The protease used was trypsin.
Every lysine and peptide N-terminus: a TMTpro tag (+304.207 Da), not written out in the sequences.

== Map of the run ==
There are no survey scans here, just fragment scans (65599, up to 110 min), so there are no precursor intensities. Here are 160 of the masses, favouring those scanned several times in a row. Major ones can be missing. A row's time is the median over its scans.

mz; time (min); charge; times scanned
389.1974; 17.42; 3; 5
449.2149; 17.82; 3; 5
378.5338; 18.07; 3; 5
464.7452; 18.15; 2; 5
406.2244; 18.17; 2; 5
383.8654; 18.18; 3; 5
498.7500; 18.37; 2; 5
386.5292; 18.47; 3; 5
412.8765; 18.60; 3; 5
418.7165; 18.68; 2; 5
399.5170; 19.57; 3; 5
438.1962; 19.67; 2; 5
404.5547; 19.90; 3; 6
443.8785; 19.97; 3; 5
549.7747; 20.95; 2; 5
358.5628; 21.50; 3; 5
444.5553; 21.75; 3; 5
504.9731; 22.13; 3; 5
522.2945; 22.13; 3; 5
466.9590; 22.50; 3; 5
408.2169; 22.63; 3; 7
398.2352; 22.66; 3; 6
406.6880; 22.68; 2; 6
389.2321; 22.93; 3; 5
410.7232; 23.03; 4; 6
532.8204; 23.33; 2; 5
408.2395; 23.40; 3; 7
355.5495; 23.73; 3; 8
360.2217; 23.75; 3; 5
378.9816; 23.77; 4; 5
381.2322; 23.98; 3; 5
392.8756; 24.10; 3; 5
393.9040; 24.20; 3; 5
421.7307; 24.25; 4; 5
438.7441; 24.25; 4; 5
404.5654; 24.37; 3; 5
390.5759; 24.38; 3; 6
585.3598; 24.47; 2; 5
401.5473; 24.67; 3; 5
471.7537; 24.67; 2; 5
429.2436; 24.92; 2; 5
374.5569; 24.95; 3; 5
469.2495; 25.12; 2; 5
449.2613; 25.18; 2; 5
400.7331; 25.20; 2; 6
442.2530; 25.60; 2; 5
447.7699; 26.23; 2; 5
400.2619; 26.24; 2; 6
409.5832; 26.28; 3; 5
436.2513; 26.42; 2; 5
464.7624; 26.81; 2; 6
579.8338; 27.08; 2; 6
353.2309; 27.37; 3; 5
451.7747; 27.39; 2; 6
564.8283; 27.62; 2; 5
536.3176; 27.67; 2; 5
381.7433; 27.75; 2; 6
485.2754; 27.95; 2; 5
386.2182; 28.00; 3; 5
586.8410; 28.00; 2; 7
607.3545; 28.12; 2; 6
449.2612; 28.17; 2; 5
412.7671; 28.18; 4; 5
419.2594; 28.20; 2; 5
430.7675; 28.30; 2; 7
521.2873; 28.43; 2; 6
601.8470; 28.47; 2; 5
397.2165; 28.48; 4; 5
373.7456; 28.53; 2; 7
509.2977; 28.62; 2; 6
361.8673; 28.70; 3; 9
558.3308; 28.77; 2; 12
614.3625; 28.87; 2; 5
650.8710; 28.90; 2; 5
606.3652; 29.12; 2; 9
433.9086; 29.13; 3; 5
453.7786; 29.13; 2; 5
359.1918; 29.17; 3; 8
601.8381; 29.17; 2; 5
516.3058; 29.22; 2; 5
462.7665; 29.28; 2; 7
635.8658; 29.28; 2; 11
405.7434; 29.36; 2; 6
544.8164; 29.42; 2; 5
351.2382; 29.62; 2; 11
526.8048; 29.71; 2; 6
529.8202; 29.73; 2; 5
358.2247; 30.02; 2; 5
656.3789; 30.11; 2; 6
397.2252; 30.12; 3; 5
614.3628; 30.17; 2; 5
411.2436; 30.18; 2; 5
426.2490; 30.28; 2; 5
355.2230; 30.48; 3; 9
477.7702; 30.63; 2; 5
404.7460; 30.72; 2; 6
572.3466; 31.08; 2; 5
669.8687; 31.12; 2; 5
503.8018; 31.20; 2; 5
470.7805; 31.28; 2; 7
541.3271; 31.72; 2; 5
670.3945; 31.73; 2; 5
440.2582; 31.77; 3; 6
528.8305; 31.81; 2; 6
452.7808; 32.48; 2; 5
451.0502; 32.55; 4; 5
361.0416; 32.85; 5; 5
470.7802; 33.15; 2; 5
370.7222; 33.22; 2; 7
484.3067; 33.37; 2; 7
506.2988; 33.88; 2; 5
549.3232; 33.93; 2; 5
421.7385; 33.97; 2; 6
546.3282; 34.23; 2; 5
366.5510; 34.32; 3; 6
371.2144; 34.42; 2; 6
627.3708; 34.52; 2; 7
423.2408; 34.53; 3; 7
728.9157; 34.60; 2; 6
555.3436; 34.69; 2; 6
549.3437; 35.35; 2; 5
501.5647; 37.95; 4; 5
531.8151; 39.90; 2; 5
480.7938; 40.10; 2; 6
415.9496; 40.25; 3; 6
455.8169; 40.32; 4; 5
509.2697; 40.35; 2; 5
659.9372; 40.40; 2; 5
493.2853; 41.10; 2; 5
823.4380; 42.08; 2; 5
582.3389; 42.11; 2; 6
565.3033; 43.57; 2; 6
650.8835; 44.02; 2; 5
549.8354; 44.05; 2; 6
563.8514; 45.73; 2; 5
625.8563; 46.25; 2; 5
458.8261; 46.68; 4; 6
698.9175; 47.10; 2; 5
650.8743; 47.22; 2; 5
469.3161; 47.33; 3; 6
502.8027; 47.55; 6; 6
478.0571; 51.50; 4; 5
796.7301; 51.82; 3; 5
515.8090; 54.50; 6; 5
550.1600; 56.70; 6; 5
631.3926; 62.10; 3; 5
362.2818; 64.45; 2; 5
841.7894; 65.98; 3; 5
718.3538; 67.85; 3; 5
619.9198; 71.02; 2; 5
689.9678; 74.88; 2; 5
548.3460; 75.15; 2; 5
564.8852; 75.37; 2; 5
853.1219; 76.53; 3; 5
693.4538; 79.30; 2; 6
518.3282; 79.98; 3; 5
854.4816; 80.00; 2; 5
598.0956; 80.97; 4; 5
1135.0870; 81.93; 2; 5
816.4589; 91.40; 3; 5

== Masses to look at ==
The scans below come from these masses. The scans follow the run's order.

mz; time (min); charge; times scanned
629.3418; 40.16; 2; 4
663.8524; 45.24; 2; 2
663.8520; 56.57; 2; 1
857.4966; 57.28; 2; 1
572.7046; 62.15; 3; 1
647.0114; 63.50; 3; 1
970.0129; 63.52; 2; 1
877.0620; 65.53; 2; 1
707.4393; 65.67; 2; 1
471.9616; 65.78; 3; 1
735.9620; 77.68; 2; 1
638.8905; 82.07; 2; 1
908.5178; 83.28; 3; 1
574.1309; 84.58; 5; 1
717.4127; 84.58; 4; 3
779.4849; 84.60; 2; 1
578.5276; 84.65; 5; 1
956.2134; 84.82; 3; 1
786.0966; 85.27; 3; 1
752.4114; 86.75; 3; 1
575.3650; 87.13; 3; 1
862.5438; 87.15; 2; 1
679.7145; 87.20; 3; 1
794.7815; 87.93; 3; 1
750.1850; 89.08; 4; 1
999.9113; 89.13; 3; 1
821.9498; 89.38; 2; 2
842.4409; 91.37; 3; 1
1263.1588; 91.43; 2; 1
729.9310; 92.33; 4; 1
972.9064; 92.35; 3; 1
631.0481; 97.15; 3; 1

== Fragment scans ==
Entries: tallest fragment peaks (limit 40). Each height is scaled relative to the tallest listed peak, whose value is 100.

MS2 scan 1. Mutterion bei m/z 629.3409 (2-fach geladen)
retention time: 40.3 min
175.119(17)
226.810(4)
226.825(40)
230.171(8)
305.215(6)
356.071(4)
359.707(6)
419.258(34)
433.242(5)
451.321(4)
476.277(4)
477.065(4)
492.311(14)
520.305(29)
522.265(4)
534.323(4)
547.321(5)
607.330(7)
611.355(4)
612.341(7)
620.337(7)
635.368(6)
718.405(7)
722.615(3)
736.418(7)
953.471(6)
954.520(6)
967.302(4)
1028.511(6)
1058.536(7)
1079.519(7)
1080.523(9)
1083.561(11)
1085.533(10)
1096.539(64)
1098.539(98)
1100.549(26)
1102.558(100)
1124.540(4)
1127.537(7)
Peaks accounted for: 175.12 (y1); 305.22 (tag ion); 522.27 (y4); 534.32 (b3); 620.34 (parent-H2O^2); 635.37 (b4); 718.41 (b5-H2O); 736.42 (b5); 954.52 (b7); 1083.56 (b8)
Best hit: GATTTFAER
Reliability: 0.90

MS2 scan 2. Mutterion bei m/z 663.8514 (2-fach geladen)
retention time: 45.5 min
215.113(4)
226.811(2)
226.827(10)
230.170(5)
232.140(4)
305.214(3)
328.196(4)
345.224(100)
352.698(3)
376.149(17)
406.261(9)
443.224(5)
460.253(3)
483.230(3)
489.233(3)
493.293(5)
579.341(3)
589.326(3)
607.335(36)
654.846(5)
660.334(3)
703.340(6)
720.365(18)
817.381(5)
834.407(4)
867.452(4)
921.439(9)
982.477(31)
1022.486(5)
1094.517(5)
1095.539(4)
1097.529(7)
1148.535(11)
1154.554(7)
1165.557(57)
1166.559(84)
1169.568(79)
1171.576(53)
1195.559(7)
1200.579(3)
Peaks accounted for: 215.11 (y2-NH3); 232.14 (y2); 305.21 (tag ion); 328.20 (y3-NH3); 345.22 (y3); 376.15 (int. PYD); 406.26 (b1); 443.22 (y4-NH3); 460.25 (y4); 489.23 (int. PYDL); 493.29 (b2); 579.34 (a3); 589.33 (b3-H2O); 607.34 (b3); 654.85 (parent-H2O^2); 703.34 (y6-NH3); 720.37 (y6); 817.38 (y7-NH3); 834.41 (y7); 867.45 (b5); 921.44 (y8); 982.48 (b6)
Best hit: TSNPYDLGR
Reliability: 0.99

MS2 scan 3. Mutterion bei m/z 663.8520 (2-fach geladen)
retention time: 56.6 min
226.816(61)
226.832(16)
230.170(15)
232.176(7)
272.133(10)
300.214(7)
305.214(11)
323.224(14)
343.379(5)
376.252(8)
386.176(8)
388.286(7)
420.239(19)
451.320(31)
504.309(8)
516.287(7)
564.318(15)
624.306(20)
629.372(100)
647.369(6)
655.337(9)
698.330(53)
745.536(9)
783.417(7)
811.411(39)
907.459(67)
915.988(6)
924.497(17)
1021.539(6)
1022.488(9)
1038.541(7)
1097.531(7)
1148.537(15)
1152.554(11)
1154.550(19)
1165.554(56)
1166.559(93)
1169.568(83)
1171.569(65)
Peaks accounted for: 272.13 (y2-NH3); 305.21 (tag ion); 386.18 (y3-NH3); 420.24 (b1); 516.29 (y4); 629.37 (y5); 655.34 (parent-NH3^2); 698.33 (b3); 783.42 (a4); 811.41 (b4); 907.46 (y7); 924.50 (b5); 1038.54 (b6)
Best hit: DYDLLNNR
Reliability: 0.98

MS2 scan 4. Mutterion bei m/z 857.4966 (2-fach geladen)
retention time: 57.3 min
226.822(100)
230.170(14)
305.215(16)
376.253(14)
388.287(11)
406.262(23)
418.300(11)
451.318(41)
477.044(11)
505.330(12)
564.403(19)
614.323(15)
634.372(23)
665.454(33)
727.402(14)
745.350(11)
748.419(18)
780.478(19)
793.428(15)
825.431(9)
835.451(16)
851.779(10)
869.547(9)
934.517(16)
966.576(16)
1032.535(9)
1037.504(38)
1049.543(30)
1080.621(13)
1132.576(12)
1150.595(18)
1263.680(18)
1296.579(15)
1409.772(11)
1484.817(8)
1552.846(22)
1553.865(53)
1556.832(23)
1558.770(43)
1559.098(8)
Peaks accounted for: 305.22 (tag ion); 406.26 (b1); 451.32 (y1); 505.33 (b2); 564.40 (y2); 634.37 (b3); 665.45 (y3); 748.42 (b4); 780.48 (y4); 835.45 (b5); 934.52 (b6); 966.58 (y6); 1049.54 (b7); 1080.62 (y7); 1132.58 (b8-H2O); 1150.60 (b8); 1263.68 (b9)
Best hit: TVENSVDTLK
Reliability: 0.99

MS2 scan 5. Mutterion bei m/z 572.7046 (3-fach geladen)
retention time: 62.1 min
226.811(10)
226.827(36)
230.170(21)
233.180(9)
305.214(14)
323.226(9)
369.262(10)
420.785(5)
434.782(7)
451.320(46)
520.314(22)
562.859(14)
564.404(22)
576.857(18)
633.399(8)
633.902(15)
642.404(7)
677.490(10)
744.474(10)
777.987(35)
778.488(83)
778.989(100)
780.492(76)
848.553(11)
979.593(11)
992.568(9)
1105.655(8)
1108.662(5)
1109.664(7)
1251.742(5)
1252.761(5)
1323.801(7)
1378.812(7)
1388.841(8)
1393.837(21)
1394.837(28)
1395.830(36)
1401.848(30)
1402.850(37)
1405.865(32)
Peaks accounted for: 305.21 (tag ion); 369.26 (b1^2); 434.78 (b2^2); 451.32 (y1); 520.31 (b4^2); 564.40 (y2); 576.86 (b5^2); 633.40 (b6^2); 677.49 (y3); 848.55 (y5); 979.59 (y6)
Best hit: KMGNLLK
Reliability: 0.98

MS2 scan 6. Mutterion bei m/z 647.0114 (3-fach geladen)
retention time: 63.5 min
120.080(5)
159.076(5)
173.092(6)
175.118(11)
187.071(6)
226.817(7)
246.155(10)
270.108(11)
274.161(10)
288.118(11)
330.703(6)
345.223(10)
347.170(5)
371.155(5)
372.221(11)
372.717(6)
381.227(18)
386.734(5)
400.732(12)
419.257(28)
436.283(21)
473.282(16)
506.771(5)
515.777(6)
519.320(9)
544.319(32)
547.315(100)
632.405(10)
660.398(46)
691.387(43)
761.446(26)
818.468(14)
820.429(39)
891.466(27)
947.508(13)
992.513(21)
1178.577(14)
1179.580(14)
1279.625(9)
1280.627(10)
Peaks accounted for: 120.08 (Imm-F); 159.08 (int. TG); 173.09 (int. TA); 175.12 (y1); 187.07 (int. GE); 246.16 (y2); 270.11 (int. TGE-H2O); 288.12 (int. TGE); 345.22 (y3); 347.17 (int. FAQ); 419.26 (b1); 473.28 (y4); 519.32 (a2); 544.32 (y5); 547.32 (b2); 632.41 (a3); 660.40 (b3); 691.39 (y6); 761.45 (b4); 818.47 (b5); 820.43 (y7); 891.47 (y8); 947.51 (b6); 992.51 (y9); 1178.58 (y11); 1179.58 (y11 isotope); 1279.63 (y12); 1280.63 (y12 isotope)
Best hit: NQLTGETAEFAQVAR
Reliability: 0.99

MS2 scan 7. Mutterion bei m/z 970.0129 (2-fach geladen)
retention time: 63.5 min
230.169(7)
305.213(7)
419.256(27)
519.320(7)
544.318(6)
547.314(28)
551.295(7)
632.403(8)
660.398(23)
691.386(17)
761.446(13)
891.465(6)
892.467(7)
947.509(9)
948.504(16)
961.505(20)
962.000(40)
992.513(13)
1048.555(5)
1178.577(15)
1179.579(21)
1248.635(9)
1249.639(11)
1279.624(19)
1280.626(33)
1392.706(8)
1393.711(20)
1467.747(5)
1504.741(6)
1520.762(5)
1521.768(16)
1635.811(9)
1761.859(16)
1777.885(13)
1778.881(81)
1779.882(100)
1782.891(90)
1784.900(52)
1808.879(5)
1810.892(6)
Same neutral mass as scan 6, at another charge and at about the same time. The peaks in common include that scan's b4, b6, y5, y6, y8, y9, y11 and y12.
Peaks accounted for: 305.21 (tag ion); 419.26 (b1); 519.32 (a2); 544.32 (y5); 547.31 (b2); 632.40 (a3); 660.40 (b3); 691.39 (y6); 761.45 (b4); 891.47 (y8); 892.47 (y8 isotope); 947.51 (b6); 961.51 (parent-NH3^2); 962.00 (parent-NH3^2 isotope); 992.51 (y9); 1048.56 (b7); 1178.58 (y11); 1179.58 (y11 isotope); 1248.64 (b9); 1249.64 (b9 isotope); 1279.62 (y12); 1392.71 (y13); 1520.76 (y14)
Best hit: NQLTGETAEFAQVAR
Reliability: 0.99

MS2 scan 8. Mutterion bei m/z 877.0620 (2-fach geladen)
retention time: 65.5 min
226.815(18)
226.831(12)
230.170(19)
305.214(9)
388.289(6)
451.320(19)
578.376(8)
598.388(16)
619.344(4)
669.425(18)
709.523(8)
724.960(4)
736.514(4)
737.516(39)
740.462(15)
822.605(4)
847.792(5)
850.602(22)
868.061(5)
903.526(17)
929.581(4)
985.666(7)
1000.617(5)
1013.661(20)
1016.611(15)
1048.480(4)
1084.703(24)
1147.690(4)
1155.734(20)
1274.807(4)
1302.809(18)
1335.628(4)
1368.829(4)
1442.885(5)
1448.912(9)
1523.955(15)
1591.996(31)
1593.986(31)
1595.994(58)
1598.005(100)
Peaks accounted for: 305.21 (tag ion); 451.32 (y1); 578.38 (b5^2); 598.39 (y2); 669.43 (y3); 709.52 (a1); 737.52 (b1); 740.46 (y4); 822.61 (a2); 850.60 (b2); 868.06 (parent-H2O^2); 903.53 (y5); 985.67 (a3); 1013.66 (b3); 1016.61 (y6); 1084.70 (b4); 1155.73 (b5); 1274.81 (a6); 1302.81 (b6)
Best hit: KIYAAFK
Reliability: 0.99

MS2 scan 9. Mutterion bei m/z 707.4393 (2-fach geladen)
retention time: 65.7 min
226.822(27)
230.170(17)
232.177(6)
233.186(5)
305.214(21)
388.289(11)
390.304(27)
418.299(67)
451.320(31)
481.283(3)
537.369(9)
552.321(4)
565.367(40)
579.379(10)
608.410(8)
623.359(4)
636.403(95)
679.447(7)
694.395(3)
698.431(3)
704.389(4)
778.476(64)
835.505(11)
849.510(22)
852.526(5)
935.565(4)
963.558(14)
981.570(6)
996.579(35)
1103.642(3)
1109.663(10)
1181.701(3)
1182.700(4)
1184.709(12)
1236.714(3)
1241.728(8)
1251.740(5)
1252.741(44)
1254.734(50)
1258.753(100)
Peaks accounted for: 305.21 (tag ion); 390.30 (a1); 418.30 (b1); 451.32 (y1); 537.37 (a2); 565.37 (b2); 579.38 (y2); 608.41 (a3); 636.40 (b3); 698.43 (parent-H2O^2); 778.48 (b5); 835.51 (b6); 849.51 (y6); 935.57 (a7); 963.56 (b7); 996.58 (y7)
Best hit: LFAAAGQK
Reliability: 0.99

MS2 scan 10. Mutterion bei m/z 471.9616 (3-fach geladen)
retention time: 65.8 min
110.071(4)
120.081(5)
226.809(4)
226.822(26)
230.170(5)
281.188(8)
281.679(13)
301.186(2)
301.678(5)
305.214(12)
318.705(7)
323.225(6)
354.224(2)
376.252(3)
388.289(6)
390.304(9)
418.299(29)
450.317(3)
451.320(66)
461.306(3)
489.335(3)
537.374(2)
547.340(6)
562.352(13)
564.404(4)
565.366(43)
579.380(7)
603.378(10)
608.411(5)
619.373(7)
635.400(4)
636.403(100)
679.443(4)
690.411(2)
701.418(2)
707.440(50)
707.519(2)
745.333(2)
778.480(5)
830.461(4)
The same neutral mass as scan 9, at another charge and at about the same time. Recurring here: that scan's b1, b2, b3, b5, y1 and y2.
Peaks accounted for: 120.08 (Imm-F); 281.68 (y2-NH3^2); 305.21 (tag ion); 318.71 (y3^2); 354.22 (y4^2); 390.30 (a1); 418.30 (b1); 451.32 (y1); 537.37 (a2); 562.35 (y2-NH3); 565.37 (b2); 579.38 (y2); 608.41 (a3); 619.37 (y3-NH3); 636.40 (b3); 679.44 (a4); 690.41 (y4-NH3); 707.44 (b4); 778.48 (b5)
Best hit: LFAAAGQK
Reliability: 0.99

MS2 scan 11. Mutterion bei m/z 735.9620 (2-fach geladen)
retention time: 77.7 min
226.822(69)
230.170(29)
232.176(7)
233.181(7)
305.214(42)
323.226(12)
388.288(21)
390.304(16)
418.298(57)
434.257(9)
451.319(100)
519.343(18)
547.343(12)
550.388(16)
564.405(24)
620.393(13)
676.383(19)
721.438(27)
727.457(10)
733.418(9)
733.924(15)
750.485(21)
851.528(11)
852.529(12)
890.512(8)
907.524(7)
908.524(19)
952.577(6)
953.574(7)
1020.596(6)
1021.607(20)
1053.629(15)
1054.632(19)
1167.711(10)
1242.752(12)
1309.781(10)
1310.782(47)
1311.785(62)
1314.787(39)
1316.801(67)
Peaks accounted for: 305.21 (tag ion); 390.30 (a1); 418.30 (b1); 451.32 (y1); 519.34 (b2); 564.41 (y2); 620.39 (b3); 721.44 (b4); 727.46 (parent-NH3^2); 750.49 (y3); 851.53 (y4); 852.53 (y4 isotope); 907.52 (b5); 952.58 (y5); 953.57 (y5 isotope); 1020.60 (b6); 1053.63 (y6); 1054.63 (y6 isotope)
Best hit: LTTTWLK
Reliability: 0.99

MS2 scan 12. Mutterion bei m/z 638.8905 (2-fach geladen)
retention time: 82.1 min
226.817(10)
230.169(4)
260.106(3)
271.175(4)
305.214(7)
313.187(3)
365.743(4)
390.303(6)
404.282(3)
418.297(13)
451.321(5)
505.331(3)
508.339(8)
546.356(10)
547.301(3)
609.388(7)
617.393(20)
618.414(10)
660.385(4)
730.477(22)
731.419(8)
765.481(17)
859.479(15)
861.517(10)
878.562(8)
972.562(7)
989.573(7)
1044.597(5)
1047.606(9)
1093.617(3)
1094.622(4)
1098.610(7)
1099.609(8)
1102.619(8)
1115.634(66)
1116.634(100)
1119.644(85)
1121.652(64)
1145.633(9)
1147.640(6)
Peaks accounted for: 271.18 (y2-NH3); 305.21 (tag ion); 313.19 (int. QAL); 390.30 (a1); 418.30 (b1); 546.36 (b2); 547.30 (y4); 617.39 (b3); 660.39 (y5); 730.48 (b4); 731.42 (y6); 859.48 (y7); 861.52 (b5); 989.57 (b6)
Best hit: LQALMQLR
Reliability: 0.99

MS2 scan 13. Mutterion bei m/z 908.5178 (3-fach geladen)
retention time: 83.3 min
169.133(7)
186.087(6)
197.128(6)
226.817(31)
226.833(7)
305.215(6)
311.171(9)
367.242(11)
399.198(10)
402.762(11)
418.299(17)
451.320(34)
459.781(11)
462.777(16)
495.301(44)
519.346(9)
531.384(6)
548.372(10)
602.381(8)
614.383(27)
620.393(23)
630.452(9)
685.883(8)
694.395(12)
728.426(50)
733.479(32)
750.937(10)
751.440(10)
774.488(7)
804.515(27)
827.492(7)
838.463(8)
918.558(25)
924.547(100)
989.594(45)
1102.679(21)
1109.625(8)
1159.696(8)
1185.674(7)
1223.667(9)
Peaks accounted for: 169.13 (int. PV-CO); 186.09 (int. AN); 197.13 (int. PV); 305.22 (tag ion); 311.17 (int. PVN); 399.20 (int. LGNN); 418.30 (b1); 451.32 (y1); 462.78 (y5^2); 519.35 (b2); 602.38 (b3-H2O); 614.38 (y2); 620.39 (b3); 728.43 (y3); 733.48 (b4); 804.52 (b5); 827.49 (y4); 918.56 (b6); 924.55 (y5); 989.59 (b7); 1102.68 (b8); 1109.63 (y7); 1159.70 (b9); 1223.67 (y8)
Best hit: LTTIANALGNNINGQPVNYK
Reliability: 0.99

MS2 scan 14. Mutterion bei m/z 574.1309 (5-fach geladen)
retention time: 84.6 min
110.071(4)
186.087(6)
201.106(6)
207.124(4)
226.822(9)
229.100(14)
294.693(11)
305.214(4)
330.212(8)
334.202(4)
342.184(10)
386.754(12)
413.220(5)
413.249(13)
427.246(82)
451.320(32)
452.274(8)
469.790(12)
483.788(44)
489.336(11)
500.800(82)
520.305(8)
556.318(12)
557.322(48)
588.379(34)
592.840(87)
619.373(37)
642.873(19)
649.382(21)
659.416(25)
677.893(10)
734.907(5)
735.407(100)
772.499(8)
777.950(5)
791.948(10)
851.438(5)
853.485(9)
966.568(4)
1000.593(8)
Peaks accounted for: 110.07 (Imm-H); 186.09 (int. GQ); 201.11 (int. PM-CO); 229.10 (int. PM); 294.69 (y2^2); 305.21 (tag ion); 330.21 (y3^2); 334.20 (y6^3); 342.18 (int. PML); 386.75 (y4^2); 413.22 (int. PMLA); 427.25 (b5^2); 451.32 (y1); 452.27 (y5^2); 483.79 (b6^2); 500.80 (y6^2); 520.31 (b2); 556.32 (y7-NH3^2); 557.32 (b7^2); 588.38 (y2); 592.84 (b8^2); 619.37 (b3); 642.87 (y9^2); 649.38 (b9^2); 659.42 (y3); 677.89 (b10^2); 735.41 (b11^2); 772.50 (y4); 791.95 (b12^2); 853.49 (b5); 966.57 (b6); 1000.59 (y6)
Best hit: TNVPHIFAIGDIVGQPMLAHK
Reliability: 0.99

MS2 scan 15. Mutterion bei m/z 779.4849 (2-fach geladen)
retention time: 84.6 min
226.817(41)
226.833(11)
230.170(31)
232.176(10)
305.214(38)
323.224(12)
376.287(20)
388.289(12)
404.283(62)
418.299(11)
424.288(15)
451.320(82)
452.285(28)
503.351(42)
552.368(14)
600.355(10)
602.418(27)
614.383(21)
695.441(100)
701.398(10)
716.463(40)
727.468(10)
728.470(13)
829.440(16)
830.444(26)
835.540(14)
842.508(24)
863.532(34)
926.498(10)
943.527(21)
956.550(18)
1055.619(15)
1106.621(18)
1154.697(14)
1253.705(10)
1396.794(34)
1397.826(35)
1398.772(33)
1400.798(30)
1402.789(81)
Peaks accounted for: 305.21 (tag ion); 376.29 (a1); 404.28 (b1); 451.32 (y1); 503.35 (b2); 602.42 (b3); 695.44 (y3); 716.46 (b4); 835.54 (a5); 842.51 (y4); 863.53 (b5); 956.55 (y5); 1055.62 (y6); 1154.70 (y7)
Best hit: VVVNFPFK
Reliability: 0.99

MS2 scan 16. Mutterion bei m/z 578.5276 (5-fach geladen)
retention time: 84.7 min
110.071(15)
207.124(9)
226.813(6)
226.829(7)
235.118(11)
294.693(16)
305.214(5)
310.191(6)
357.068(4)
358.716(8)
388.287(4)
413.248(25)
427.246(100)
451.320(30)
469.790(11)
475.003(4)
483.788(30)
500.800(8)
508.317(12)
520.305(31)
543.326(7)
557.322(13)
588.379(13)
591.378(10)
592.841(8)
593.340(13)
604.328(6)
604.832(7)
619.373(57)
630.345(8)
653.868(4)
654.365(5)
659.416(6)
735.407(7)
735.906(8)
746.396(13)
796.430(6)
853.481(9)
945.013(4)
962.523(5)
Relative to scan 14, the neutral mass is about 21.98 Da heavier. Recurring here: scan 14's b6^2, b7^2, b8^2, y1, y2, y2^2, y3 and y6^2. Shifted by that mass, divided by the ion's charge: that scan's b11^2 to 746.40.
Peaks accounted for: 110.07 (Imm-H); 207.12 (int. PH-CO); 235.12 (int. PH); 294.69 (y2^2); 305.21 (tag ion); 427.25 (b5^2); 451.32 (y1); 483.79 (b6^2); 500.80 (y6^2); 520.31 (b2); 557.32 (b7^2); 588.38 (y2); 591.38 (a3); 592.84 (b8^2); 593.34 (y8^2); 619.37 (b3); 659.42 (y3); 746.40 (b11^2); 796.43 (y12^2); 853.48 (b5); 945.01 (b15^2)
Best hit: TNVPHIFAIGDIVGQPMLAHK and a sodium ion in place of a proton (+21.982 Da), position not fixed by the fragments
Reliability: 0.90

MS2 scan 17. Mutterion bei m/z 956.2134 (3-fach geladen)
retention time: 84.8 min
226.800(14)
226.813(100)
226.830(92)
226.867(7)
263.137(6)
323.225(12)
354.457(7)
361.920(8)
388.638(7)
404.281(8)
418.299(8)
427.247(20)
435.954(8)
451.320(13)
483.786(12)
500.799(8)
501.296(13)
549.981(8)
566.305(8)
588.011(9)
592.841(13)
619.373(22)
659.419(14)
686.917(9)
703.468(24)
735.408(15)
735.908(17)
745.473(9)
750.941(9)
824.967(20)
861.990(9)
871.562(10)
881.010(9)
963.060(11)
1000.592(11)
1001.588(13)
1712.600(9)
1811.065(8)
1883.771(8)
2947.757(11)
The same neutral mass as scan 14, in a different charge state and at about the same time. The peaks in common include scan 14's b5^2, b6^2, b8^2, b11^2, y1, y3, y6 and y6^2.
Peaks accounted for: 427.25 (b5^2); 451.32 (y1); 483.79 (b6^2); 500.80 (y6^2); 566.31 (int. PHIFA); 592.84 (b8^2); 619.37 (b3); 659.42 (y3); 735.41 (b11^2); 735.91 (b11^2 isotope); 1000.59 (y6); 1001.59 (y6 isotope)
Best hit: TNVPHIFAIGDIVGQPMLAHK
Reliability: 0.90

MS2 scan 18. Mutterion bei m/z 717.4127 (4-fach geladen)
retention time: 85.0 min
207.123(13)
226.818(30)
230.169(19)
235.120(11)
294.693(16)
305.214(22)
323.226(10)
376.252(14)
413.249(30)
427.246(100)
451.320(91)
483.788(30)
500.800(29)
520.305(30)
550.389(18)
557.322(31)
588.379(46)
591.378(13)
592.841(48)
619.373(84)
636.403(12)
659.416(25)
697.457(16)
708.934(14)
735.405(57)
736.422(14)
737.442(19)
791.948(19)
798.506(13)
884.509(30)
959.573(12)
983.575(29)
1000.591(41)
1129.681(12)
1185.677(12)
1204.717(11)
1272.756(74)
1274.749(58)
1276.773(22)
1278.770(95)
The same neutral mass as scan 17, at another charge and at about the same time. Recurring here: scan 17's b5^2, b6^2, b8^2, b11^2, y1, y3, y6 and y6^2.
Peaks accounted for: 207.12 (int. PH-CO); 235.12 (int. PH); 294.69 (y2^2); 305.21 (tag ion); 427.25 (b5^2); 451.32 (y1); 483.79 (b6^2); 500.80 (y6^2); 520.31 (b2); 557.32 (b7^2); 588.38 (y2); 591.38 (a3); 592.84 (b8^2); 619.37 (b3); 659.42 (y3); 735.41 (b11^2); 791.95 (b12^2); 983.58 (y6-NH3); 1000.59 (y6); 1185.68 (y8)
Best hit: TNVPHIFAIGDIVGQPMLAHK
Reliability: 0.99

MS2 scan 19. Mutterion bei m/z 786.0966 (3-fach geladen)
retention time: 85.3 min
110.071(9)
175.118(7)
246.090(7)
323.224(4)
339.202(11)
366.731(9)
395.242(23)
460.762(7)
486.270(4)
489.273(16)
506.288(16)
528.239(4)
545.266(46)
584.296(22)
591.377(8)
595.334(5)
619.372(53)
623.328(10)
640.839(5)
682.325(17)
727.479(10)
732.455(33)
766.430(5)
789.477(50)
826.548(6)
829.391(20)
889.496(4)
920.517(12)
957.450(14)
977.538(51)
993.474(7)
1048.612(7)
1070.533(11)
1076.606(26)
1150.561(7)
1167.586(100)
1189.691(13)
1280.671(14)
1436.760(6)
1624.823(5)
Peaks accounted for: 110.07 (Imm-H); 175.12 (y1); 246.09 (int. GMG); 339.20 (int. PLQ); 486.27 (int. PLQF); 506.29 (b2); 528.24 (y5-NH3); 545.27 (y5); 584.30 (y10^2); 591.38 (a3); 619.37 (b3); 623.33 (int. PLQFH); 640.84 (y11^2); 682.33 (y6); 732.46 (b4); 789.48 (b5); 829.39 (y7); 920.52 (b6); 957.45 (y8); 977.54 (b7); 1048.61 (a8); 1070.53 (y9); 1076.61 (b8); 1150.56 (y10-NH3); 1167.59 (y10); 1189.69 (b9); 1280.67 (y11); 1436.76 (y13); 1624.82 (y15)
Best hit: SNLIGMGVLPLQFHPGTDR
Reliability: 0.99

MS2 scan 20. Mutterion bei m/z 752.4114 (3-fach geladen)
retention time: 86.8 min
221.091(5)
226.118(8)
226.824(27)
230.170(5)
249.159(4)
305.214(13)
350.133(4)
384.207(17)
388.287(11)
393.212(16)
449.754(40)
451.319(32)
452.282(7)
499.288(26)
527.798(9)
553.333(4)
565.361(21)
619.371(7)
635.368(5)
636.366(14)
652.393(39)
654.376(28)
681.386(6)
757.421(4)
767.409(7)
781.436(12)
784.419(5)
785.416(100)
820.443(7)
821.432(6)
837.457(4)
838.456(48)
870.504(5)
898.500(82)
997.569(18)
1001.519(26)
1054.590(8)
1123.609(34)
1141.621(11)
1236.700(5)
Peaks accounted for: 221.09 (int. YG); 305.21 (tag ion); 350.13 (int. YGE); 451.32 (y1); 452.28 (b1); 553.33 (b2); 565.36 (y2); 635.37 (y3-NH3); 636.37 (b3-H2O); 652.39 (y3); 654.38 (b3); 757.42 (a4); 767.41 (b4-H2O); 781.44 (y4); 785.42 (b4); 820.44 (y5-H2O); 821.43 (y5-NH3); 838.46 (y5); 870.50 (a5); 898.50 (b5); 997.57 (b6); 1001.52 (y6); 1054.59 (b7); 1123.61 (b8-H2O); 1141.62 (b8); 1236.70 (b9-H2O)
Best hit: FTTMIVGSLYGESNK
Reliability: 0.99

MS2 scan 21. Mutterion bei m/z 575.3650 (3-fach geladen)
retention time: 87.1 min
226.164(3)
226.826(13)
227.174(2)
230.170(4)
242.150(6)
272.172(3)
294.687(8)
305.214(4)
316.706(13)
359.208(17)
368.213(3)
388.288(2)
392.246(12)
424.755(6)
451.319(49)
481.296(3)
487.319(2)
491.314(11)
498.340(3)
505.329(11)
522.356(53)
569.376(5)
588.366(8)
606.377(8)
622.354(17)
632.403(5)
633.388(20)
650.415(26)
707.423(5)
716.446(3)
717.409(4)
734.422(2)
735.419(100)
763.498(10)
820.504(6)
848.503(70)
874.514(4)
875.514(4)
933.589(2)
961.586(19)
Peaks accounted for: 226.16 (y1^2); 227.17 (int. LL); 242.15 (int. LQ); 305.21 (tag ion); 392.25 (b1); 451.32 (y1); 487.32 (b2-H2O); 505.33 (b2); 522.36 (y2); 588.37 (b3-H2O); 606.38 (b3); 632.40 (y3-H2O); 633.39 (y3-NH3); 650.42 (y3); 707.42 (a4); 717.41 (b4-H2O); 735.42 (b4); 763.50 (y4); 820.50 (a5); 848.50 (b5); 933.59 (a6); 961.59 (b6)
Best hit: SLTELLLQAK
Reliability: 0.99

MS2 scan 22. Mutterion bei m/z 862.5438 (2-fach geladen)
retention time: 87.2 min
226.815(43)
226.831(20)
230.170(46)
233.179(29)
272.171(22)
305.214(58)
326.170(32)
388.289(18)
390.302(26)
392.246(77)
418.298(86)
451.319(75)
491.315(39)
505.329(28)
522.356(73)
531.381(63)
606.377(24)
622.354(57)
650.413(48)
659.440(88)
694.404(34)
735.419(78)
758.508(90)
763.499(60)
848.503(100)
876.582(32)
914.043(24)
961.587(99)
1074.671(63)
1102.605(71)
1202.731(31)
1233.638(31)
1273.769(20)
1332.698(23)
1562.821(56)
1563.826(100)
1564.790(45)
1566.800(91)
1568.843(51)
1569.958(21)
The same neutral mass as scan 21, in a different charge state and at about the same time. The peaks in common include scan 21's b3, b4, b5, b6, y1, y2, y3 and y4.
Peaks accounted for: 305.21 (tag ion); 392.25 (b1); 451.32 (y1); 505.33 (b2); 522.36 (y2); 606.38 (b3); 650.41 (y3); 735.42 (b4); 763.50 (y4); 848.50 (b5); 876.58 (y5); 961.59 (b6); 1074.67 (b7); 1202.73 (b8); 1273.77 (b9)
Best hit: SLTELLLQAK
Reliability: 0.99

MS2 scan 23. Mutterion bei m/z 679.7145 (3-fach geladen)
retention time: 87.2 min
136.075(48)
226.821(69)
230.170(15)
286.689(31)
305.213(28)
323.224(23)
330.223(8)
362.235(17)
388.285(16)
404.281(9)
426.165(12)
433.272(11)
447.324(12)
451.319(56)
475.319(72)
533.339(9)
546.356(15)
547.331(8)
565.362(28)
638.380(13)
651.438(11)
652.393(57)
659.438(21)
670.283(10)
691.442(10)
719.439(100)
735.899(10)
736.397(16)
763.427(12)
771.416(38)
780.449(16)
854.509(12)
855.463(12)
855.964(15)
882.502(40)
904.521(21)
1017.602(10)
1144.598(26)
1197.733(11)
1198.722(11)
Peaks accounted for: 136.08 (Imm-Y); 305.21 (tag ion); 362.24 (b1); 426.17 (int. YFD); 447.32 (a2); 451.32 (y1); 475.32 (b2); 565.36 (y2); 652.39 (y3); 670.28 (int. PFYFD); 691.44 (a4); 719.44 (b4); 763.43 (y4-NH3); 780.45 (y4); 854.51 (a5); 882.50 (b5); 1144.60 (b7)
Best hit: GLPFYFDLQSNK
Reliability: 0.99

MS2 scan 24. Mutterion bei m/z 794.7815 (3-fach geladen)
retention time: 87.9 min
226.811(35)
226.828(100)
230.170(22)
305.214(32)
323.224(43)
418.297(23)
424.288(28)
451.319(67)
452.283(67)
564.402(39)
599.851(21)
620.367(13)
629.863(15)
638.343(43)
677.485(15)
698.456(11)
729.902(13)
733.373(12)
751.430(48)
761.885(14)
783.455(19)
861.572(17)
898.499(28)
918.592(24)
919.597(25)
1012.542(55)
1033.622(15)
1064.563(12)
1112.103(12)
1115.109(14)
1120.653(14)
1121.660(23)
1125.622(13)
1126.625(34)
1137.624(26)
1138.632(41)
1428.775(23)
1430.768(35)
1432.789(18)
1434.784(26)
Peaks accounted for: 305.21 (tag ion); 424.29 (a1); 451.32 (y1); 452.28 (b1); 564.40 (y2); 638.34 (b3); 677.49 (y3); 751.43 (b4); 861.57 (y5); 898.50 (b5); 918.59 (y6); 919.60 (y6 isotope); 1012.54 (b6); 1033.62 (y7); 1120.65 (y8); 1125.62 (b7)
Best hit: FADLFNIHSDGPSLLK
Reliability: 0.99

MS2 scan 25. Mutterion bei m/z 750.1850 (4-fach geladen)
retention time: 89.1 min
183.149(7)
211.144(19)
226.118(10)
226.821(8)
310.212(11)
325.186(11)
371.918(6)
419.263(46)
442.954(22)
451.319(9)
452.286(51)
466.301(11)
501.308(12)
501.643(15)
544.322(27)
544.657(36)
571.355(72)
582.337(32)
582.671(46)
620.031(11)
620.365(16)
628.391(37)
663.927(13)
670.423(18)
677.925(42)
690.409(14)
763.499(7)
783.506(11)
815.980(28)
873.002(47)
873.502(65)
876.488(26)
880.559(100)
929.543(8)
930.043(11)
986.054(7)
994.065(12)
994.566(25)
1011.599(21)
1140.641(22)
Peaks accounted for: 183.15 (int. PL-CO); 211.14 (int. PL); 310.21 (int. PLV); 325.19 (int. PLN); 419.26 (b6^3); 452.29 (b7^3); 466.30 (b3^2); 501.31 (b8^3); 501.64 (b8^3 isotope); 544.32 (b9^3); 544.66 (b9^3 isotope); 571.36 (y5); 582.34 (b10^3); 582.67 (b10^3 isotope); 620.03 (b11^3); 620.37 (b11^3 isotope); 628.39 (b6^2); 670.42 (y6); 677.93 (b7^2); 783.51 (y7); 815.98 (b9^2); 873.00 (b10^2); 873.50 (b10^2 isotope); 880.56 (y8); 929.54 (b11^2); 930.04 (b11^2 isotope); 994.07 (b12^2); 994.57 (y9-NH3); 1011.60 (y9); 1140.64 (y10)
Best hit: HKGPLNVFENIEMPLVPVLSR
Reliability: 0.99

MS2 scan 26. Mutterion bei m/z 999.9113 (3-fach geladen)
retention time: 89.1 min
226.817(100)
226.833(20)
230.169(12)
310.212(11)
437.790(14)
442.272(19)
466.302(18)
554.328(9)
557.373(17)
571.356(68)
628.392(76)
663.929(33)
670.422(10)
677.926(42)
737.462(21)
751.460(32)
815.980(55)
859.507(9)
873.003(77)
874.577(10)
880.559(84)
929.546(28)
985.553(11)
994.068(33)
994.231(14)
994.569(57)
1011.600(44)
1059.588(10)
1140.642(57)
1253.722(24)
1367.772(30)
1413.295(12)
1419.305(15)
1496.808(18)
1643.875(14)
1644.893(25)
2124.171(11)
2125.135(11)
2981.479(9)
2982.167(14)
The same neutral mass as scan 25, at another charge and at about the same time. Shared peaks include that scan's b10^2, b11^2, b12^2, y5, y6, y8, y9 and y10.
Peaks accounted for: 310.21 (int. PLV); 437.79 (b2^2); 442.27 (b1); 466.30 (b3^2); 554.33 (y5-NH3); 571.36 (y5); 628.39 (b6^2); 670.42 (y6); 677.93 (b7^2); 751.46 (b8^2); 815.98 (b9^2); 873.00 (b10^2); 874.58 (b2); 880.56 (y8); 929.55 (b11^2); 994.07 (b12^2); 994.23 (parent-NH3^3); 994.57 (y9-NH3); 1011.60 (y9); 1059.59 (b13^2); 1140.64 (y10); 1253.72 (y11); 1367.77 (y12); 1496.81 (y13); 1643.88 (y14); 2124.17 (y19)
Best hit: HKGPLNVFENIEMPLVPVLSR
Reliability: 0.99

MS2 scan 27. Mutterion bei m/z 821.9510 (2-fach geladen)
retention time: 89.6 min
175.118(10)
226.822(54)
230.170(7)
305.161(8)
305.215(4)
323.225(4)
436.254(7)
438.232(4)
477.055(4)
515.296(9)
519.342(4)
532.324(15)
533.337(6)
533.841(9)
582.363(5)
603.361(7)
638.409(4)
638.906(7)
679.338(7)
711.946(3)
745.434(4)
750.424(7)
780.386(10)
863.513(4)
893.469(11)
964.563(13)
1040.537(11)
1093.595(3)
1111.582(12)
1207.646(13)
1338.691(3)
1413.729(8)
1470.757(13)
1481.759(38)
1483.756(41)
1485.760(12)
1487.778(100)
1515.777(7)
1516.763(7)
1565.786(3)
Peaks accounted for: 175.12 (y1); 305.16 (y2-NH3); 305.22 (tag ion); 436.25 (b1); 515.30 (y4-NH3); 532.32 (y4); 603.36 (y5); 679.34 (b3); 750.42 (y6); 780.39 (b4); 863.51 (y7); 893.47 (b5); 964.56 (y8); 1040.54 (b6); 1093.60 (y9); 1111.58 (b7); 1207.65 (y10)
Best hit: MNETLFAPLFR
Reliability: 0.99

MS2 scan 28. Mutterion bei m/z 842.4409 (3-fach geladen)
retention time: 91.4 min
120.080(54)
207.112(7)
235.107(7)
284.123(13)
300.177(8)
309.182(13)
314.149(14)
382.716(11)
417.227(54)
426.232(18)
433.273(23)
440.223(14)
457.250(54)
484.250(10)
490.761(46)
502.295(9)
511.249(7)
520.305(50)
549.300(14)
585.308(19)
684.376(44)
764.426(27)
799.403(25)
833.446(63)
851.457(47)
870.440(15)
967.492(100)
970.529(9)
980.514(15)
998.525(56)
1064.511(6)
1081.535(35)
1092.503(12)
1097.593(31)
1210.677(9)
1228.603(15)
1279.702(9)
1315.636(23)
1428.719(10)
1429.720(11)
Peaks accounted for: 120.08 (Imm-F); 207.11 (int. FS-CO); 235.11 (int. FS); 284.12 (int. PAD); 433.27 (b1); 440.22 (y4-NH3); 457.25 (y4); 484.25 (y9^2); 502.30 (b2-H2O); 511.25 (int. PADVQ); 520.31 (b2); 585.31 (y5); 684.38 (y6); 764.43 (b4); 799.40 (y7); 833.45 (b5-H2O); 851.46 (b5); 870.44 (y8); 967.49 (y9); 970.53 (a6); 980.51 (b6-H2O); 998.53 (b6); 1064.51 (y10-NH3); 1081.54 (y10); 1097.59 (b7); 1210.68 (b8); 1228.60 (y11); 1279.70 (b9-H2O); 1315.64 (y12); 1428.72 (y13); 1429.72 (y13 isotope)
Best hit: QSPFSFVLSFNPADVQPNAR
Reliability: 0.99

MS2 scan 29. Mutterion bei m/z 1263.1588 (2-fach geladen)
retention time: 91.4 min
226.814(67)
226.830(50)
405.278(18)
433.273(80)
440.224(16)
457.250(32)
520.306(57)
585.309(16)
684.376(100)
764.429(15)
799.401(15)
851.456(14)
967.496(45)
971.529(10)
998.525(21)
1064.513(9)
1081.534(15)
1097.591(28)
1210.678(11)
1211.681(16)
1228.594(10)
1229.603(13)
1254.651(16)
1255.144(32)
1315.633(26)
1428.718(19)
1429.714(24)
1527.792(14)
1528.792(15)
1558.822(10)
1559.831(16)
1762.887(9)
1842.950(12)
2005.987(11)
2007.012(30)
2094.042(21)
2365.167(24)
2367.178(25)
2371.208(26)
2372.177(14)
Same neutral mass as scan 28, at another charge and at about the same time. Recurring here: scan 28's y5, y6, y7, y9, y10, y11, y12 and y13.
Peaks accounted for: 405.28 (a1); 433.27 (b1); 440.22 (y4-NH3); 457.25 (y4); 520.31 (b2); 585.31 (y5); 684.38 (y6); 764.43 (b4); 799.40 (y7); 851.46 (b5); 967.50 (y9); 998.53 (b6); 1064.51 (y10-NH3); 1081.53 (y10); 1097.59 (b7); 1210.68 (b8); 1228.59 (y11); 1229.60 (y11 isotope); 1254.65 (parent-NH3^2); 1255.14 (parent-NH3^2 isotope); 1315.63 (y12); 1428.72 (y13); 1429.71 (y13 isotope); 1527.79 (y14); 1528.79 (y14 isotope); 1558.82 (b11); 1559.83 (b11 isotope); 2005.99 (y18)
Best hit: QSPFSFVLSFNPADVQPNAR
Reliability: 0.99

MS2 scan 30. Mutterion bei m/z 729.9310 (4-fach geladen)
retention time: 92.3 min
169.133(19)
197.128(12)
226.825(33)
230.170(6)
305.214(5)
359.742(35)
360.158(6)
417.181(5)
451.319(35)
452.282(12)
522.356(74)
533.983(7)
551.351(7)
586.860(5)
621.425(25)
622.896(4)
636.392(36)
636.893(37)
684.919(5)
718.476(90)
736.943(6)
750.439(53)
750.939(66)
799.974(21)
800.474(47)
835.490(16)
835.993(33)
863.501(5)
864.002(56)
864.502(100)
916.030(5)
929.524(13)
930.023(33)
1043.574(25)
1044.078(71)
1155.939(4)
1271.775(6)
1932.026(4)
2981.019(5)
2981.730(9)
Peaks accounted for: 169.13 (int. VP-CO); 197.13 (int. VP); 305.21 (tag ion); 359.74 (y4^2); 360.16 (int. MLD); 417.18 (int. GMLD); 451.32 (y1); 452.28 (b1); 522.36 (y2); 551.35 (b2); 586.86 (b8^2); 621.43 (y3); 636.39 (b9^2); 636.89 (b9^2 isotope); 684.92 (b10^2); 718.48 (y4); 750.44 (b11^2); 750.94 (b11^2 isotope); 799.97 (b12^2); 835.49 (b13^2); 864.00 (b14^2); 864.50 (b14^2 isotope); 929.52 (b15^2); 1043.57 (b17^2); 1271.78 (b9)
Best hit: FVGPTRPLVPMVAGMLDLPVAK
Reliability: 0.99

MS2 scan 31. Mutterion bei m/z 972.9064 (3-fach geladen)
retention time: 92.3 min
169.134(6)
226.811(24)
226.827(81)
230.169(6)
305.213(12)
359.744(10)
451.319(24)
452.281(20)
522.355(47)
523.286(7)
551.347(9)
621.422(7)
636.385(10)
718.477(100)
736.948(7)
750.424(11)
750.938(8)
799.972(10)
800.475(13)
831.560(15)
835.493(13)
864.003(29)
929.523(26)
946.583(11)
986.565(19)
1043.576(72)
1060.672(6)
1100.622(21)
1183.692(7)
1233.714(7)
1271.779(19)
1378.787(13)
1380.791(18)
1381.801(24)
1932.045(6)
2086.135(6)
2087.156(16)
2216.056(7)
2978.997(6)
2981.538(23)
Same neutral mass as scan 30, at another charge and at about the same time. Shared peaks include scan 30's b14^2, b15^2, b17^2, y1, y2, y3, y4 and y4^2.
Peaks accounted for: 305.21 (tag ion); 359.74 (y4^2); 451.32 (y1); 452.28 (b1); 522.36 (y2); 551.35 (b2); 621.42 (y3); 636.39 (b9^2); 718.48 (y4); 799.97 (b12^2); 800.48 (b12^2 isotope); 831.56 (y5); 835.49 (b13^2); 864.00 (b14^2); 929.52 (b15^2); 946.58 (y6); 1043.58 (b17^2); 1183.69 (y20^2); 1233.71 (b21^2); 1271.78 (b9); 2086.14 (b17)
Best hit: FVGPTRPLVPMVAGMLDLPVAK
Reliability: 0.99

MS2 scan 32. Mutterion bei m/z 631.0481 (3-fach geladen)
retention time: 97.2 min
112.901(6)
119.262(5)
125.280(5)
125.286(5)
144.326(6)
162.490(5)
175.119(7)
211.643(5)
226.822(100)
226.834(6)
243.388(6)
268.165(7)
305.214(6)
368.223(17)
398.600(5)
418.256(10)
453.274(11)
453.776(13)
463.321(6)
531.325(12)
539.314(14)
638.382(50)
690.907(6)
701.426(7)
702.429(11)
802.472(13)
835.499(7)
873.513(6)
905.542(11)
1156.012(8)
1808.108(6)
Peaks accounted for: 175.12 (y1); 268.17 (int. PVA); 305.21 (tag ion); 531.33 (y5); 539.31 (b2); 638.38 (b3); 701.43 (y7); 802.47 (y8); 873.51 (y9); 905.54 (b6)
Best hit: SFVPVALATAVAATLR
Reliability: 0.99

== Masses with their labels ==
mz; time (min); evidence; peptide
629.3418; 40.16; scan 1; GATTTFAER
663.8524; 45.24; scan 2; TSNPYDLGR
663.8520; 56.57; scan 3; DYDLLNNR
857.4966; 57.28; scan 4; TVENSVDTLK
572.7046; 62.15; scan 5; KMGNLLK
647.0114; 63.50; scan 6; NQLTGETAEFAQVAR
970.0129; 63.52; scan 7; NQLTGETAEFAQVAR
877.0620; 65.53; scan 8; KIYAAFK
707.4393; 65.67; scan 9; LFAAAGQK
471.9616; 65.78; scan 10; LFAAAGQK
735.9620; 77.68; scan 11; LTTTWLK
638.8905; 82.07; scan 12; LQALMQLR
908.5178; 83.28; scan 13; LTTIANALGNNINGQPVNYK
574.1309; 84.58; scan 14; TNVPHIFAIGDIVGQPMLAHK
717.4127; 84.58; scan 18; TNVPHIFAIGDIVGQPMLAHK
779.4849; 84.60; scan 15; VVVNFPFK
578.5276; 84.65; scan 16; TNVPHIFAIGDIVGQPMLAHK plus a sodium ion in place of a proton (+21.982 Da), site not determined
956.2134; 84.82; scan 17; TNVPHIFAIGDIVGQPMLAHK
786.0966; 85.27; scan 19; SNLIGMGVLPLQFHPGTDR
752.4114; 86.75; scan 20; FTTMIVGSLYGESNK
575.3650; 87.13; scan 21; SLTELLLQAK
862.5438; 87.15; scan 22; SLTELLLQAK
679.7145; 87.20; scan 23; GLPFYFDLQSNK
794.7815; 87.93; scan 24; FADLFNIHSDGPSLLK
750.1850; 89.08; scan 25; HKGPLNVFENIEMPLVPVLSR
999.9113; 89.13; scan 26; HKGPLNVFENIEMPLVPVLSR
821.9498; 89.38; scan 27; MNETLFAPLFR
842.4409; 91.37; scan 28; QSPFSFVLSFNPADVQPNAR
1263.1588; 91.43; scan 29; QSPFSFVLSFNPADVQPNAR
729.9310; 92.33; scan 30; FVGPTRPLVPMVAGMLDLPVAK
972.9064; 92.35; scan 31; FVGPTRPLVPMVAGMLDLPVAK
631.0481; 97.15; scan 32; SFVPVALATAVAATLR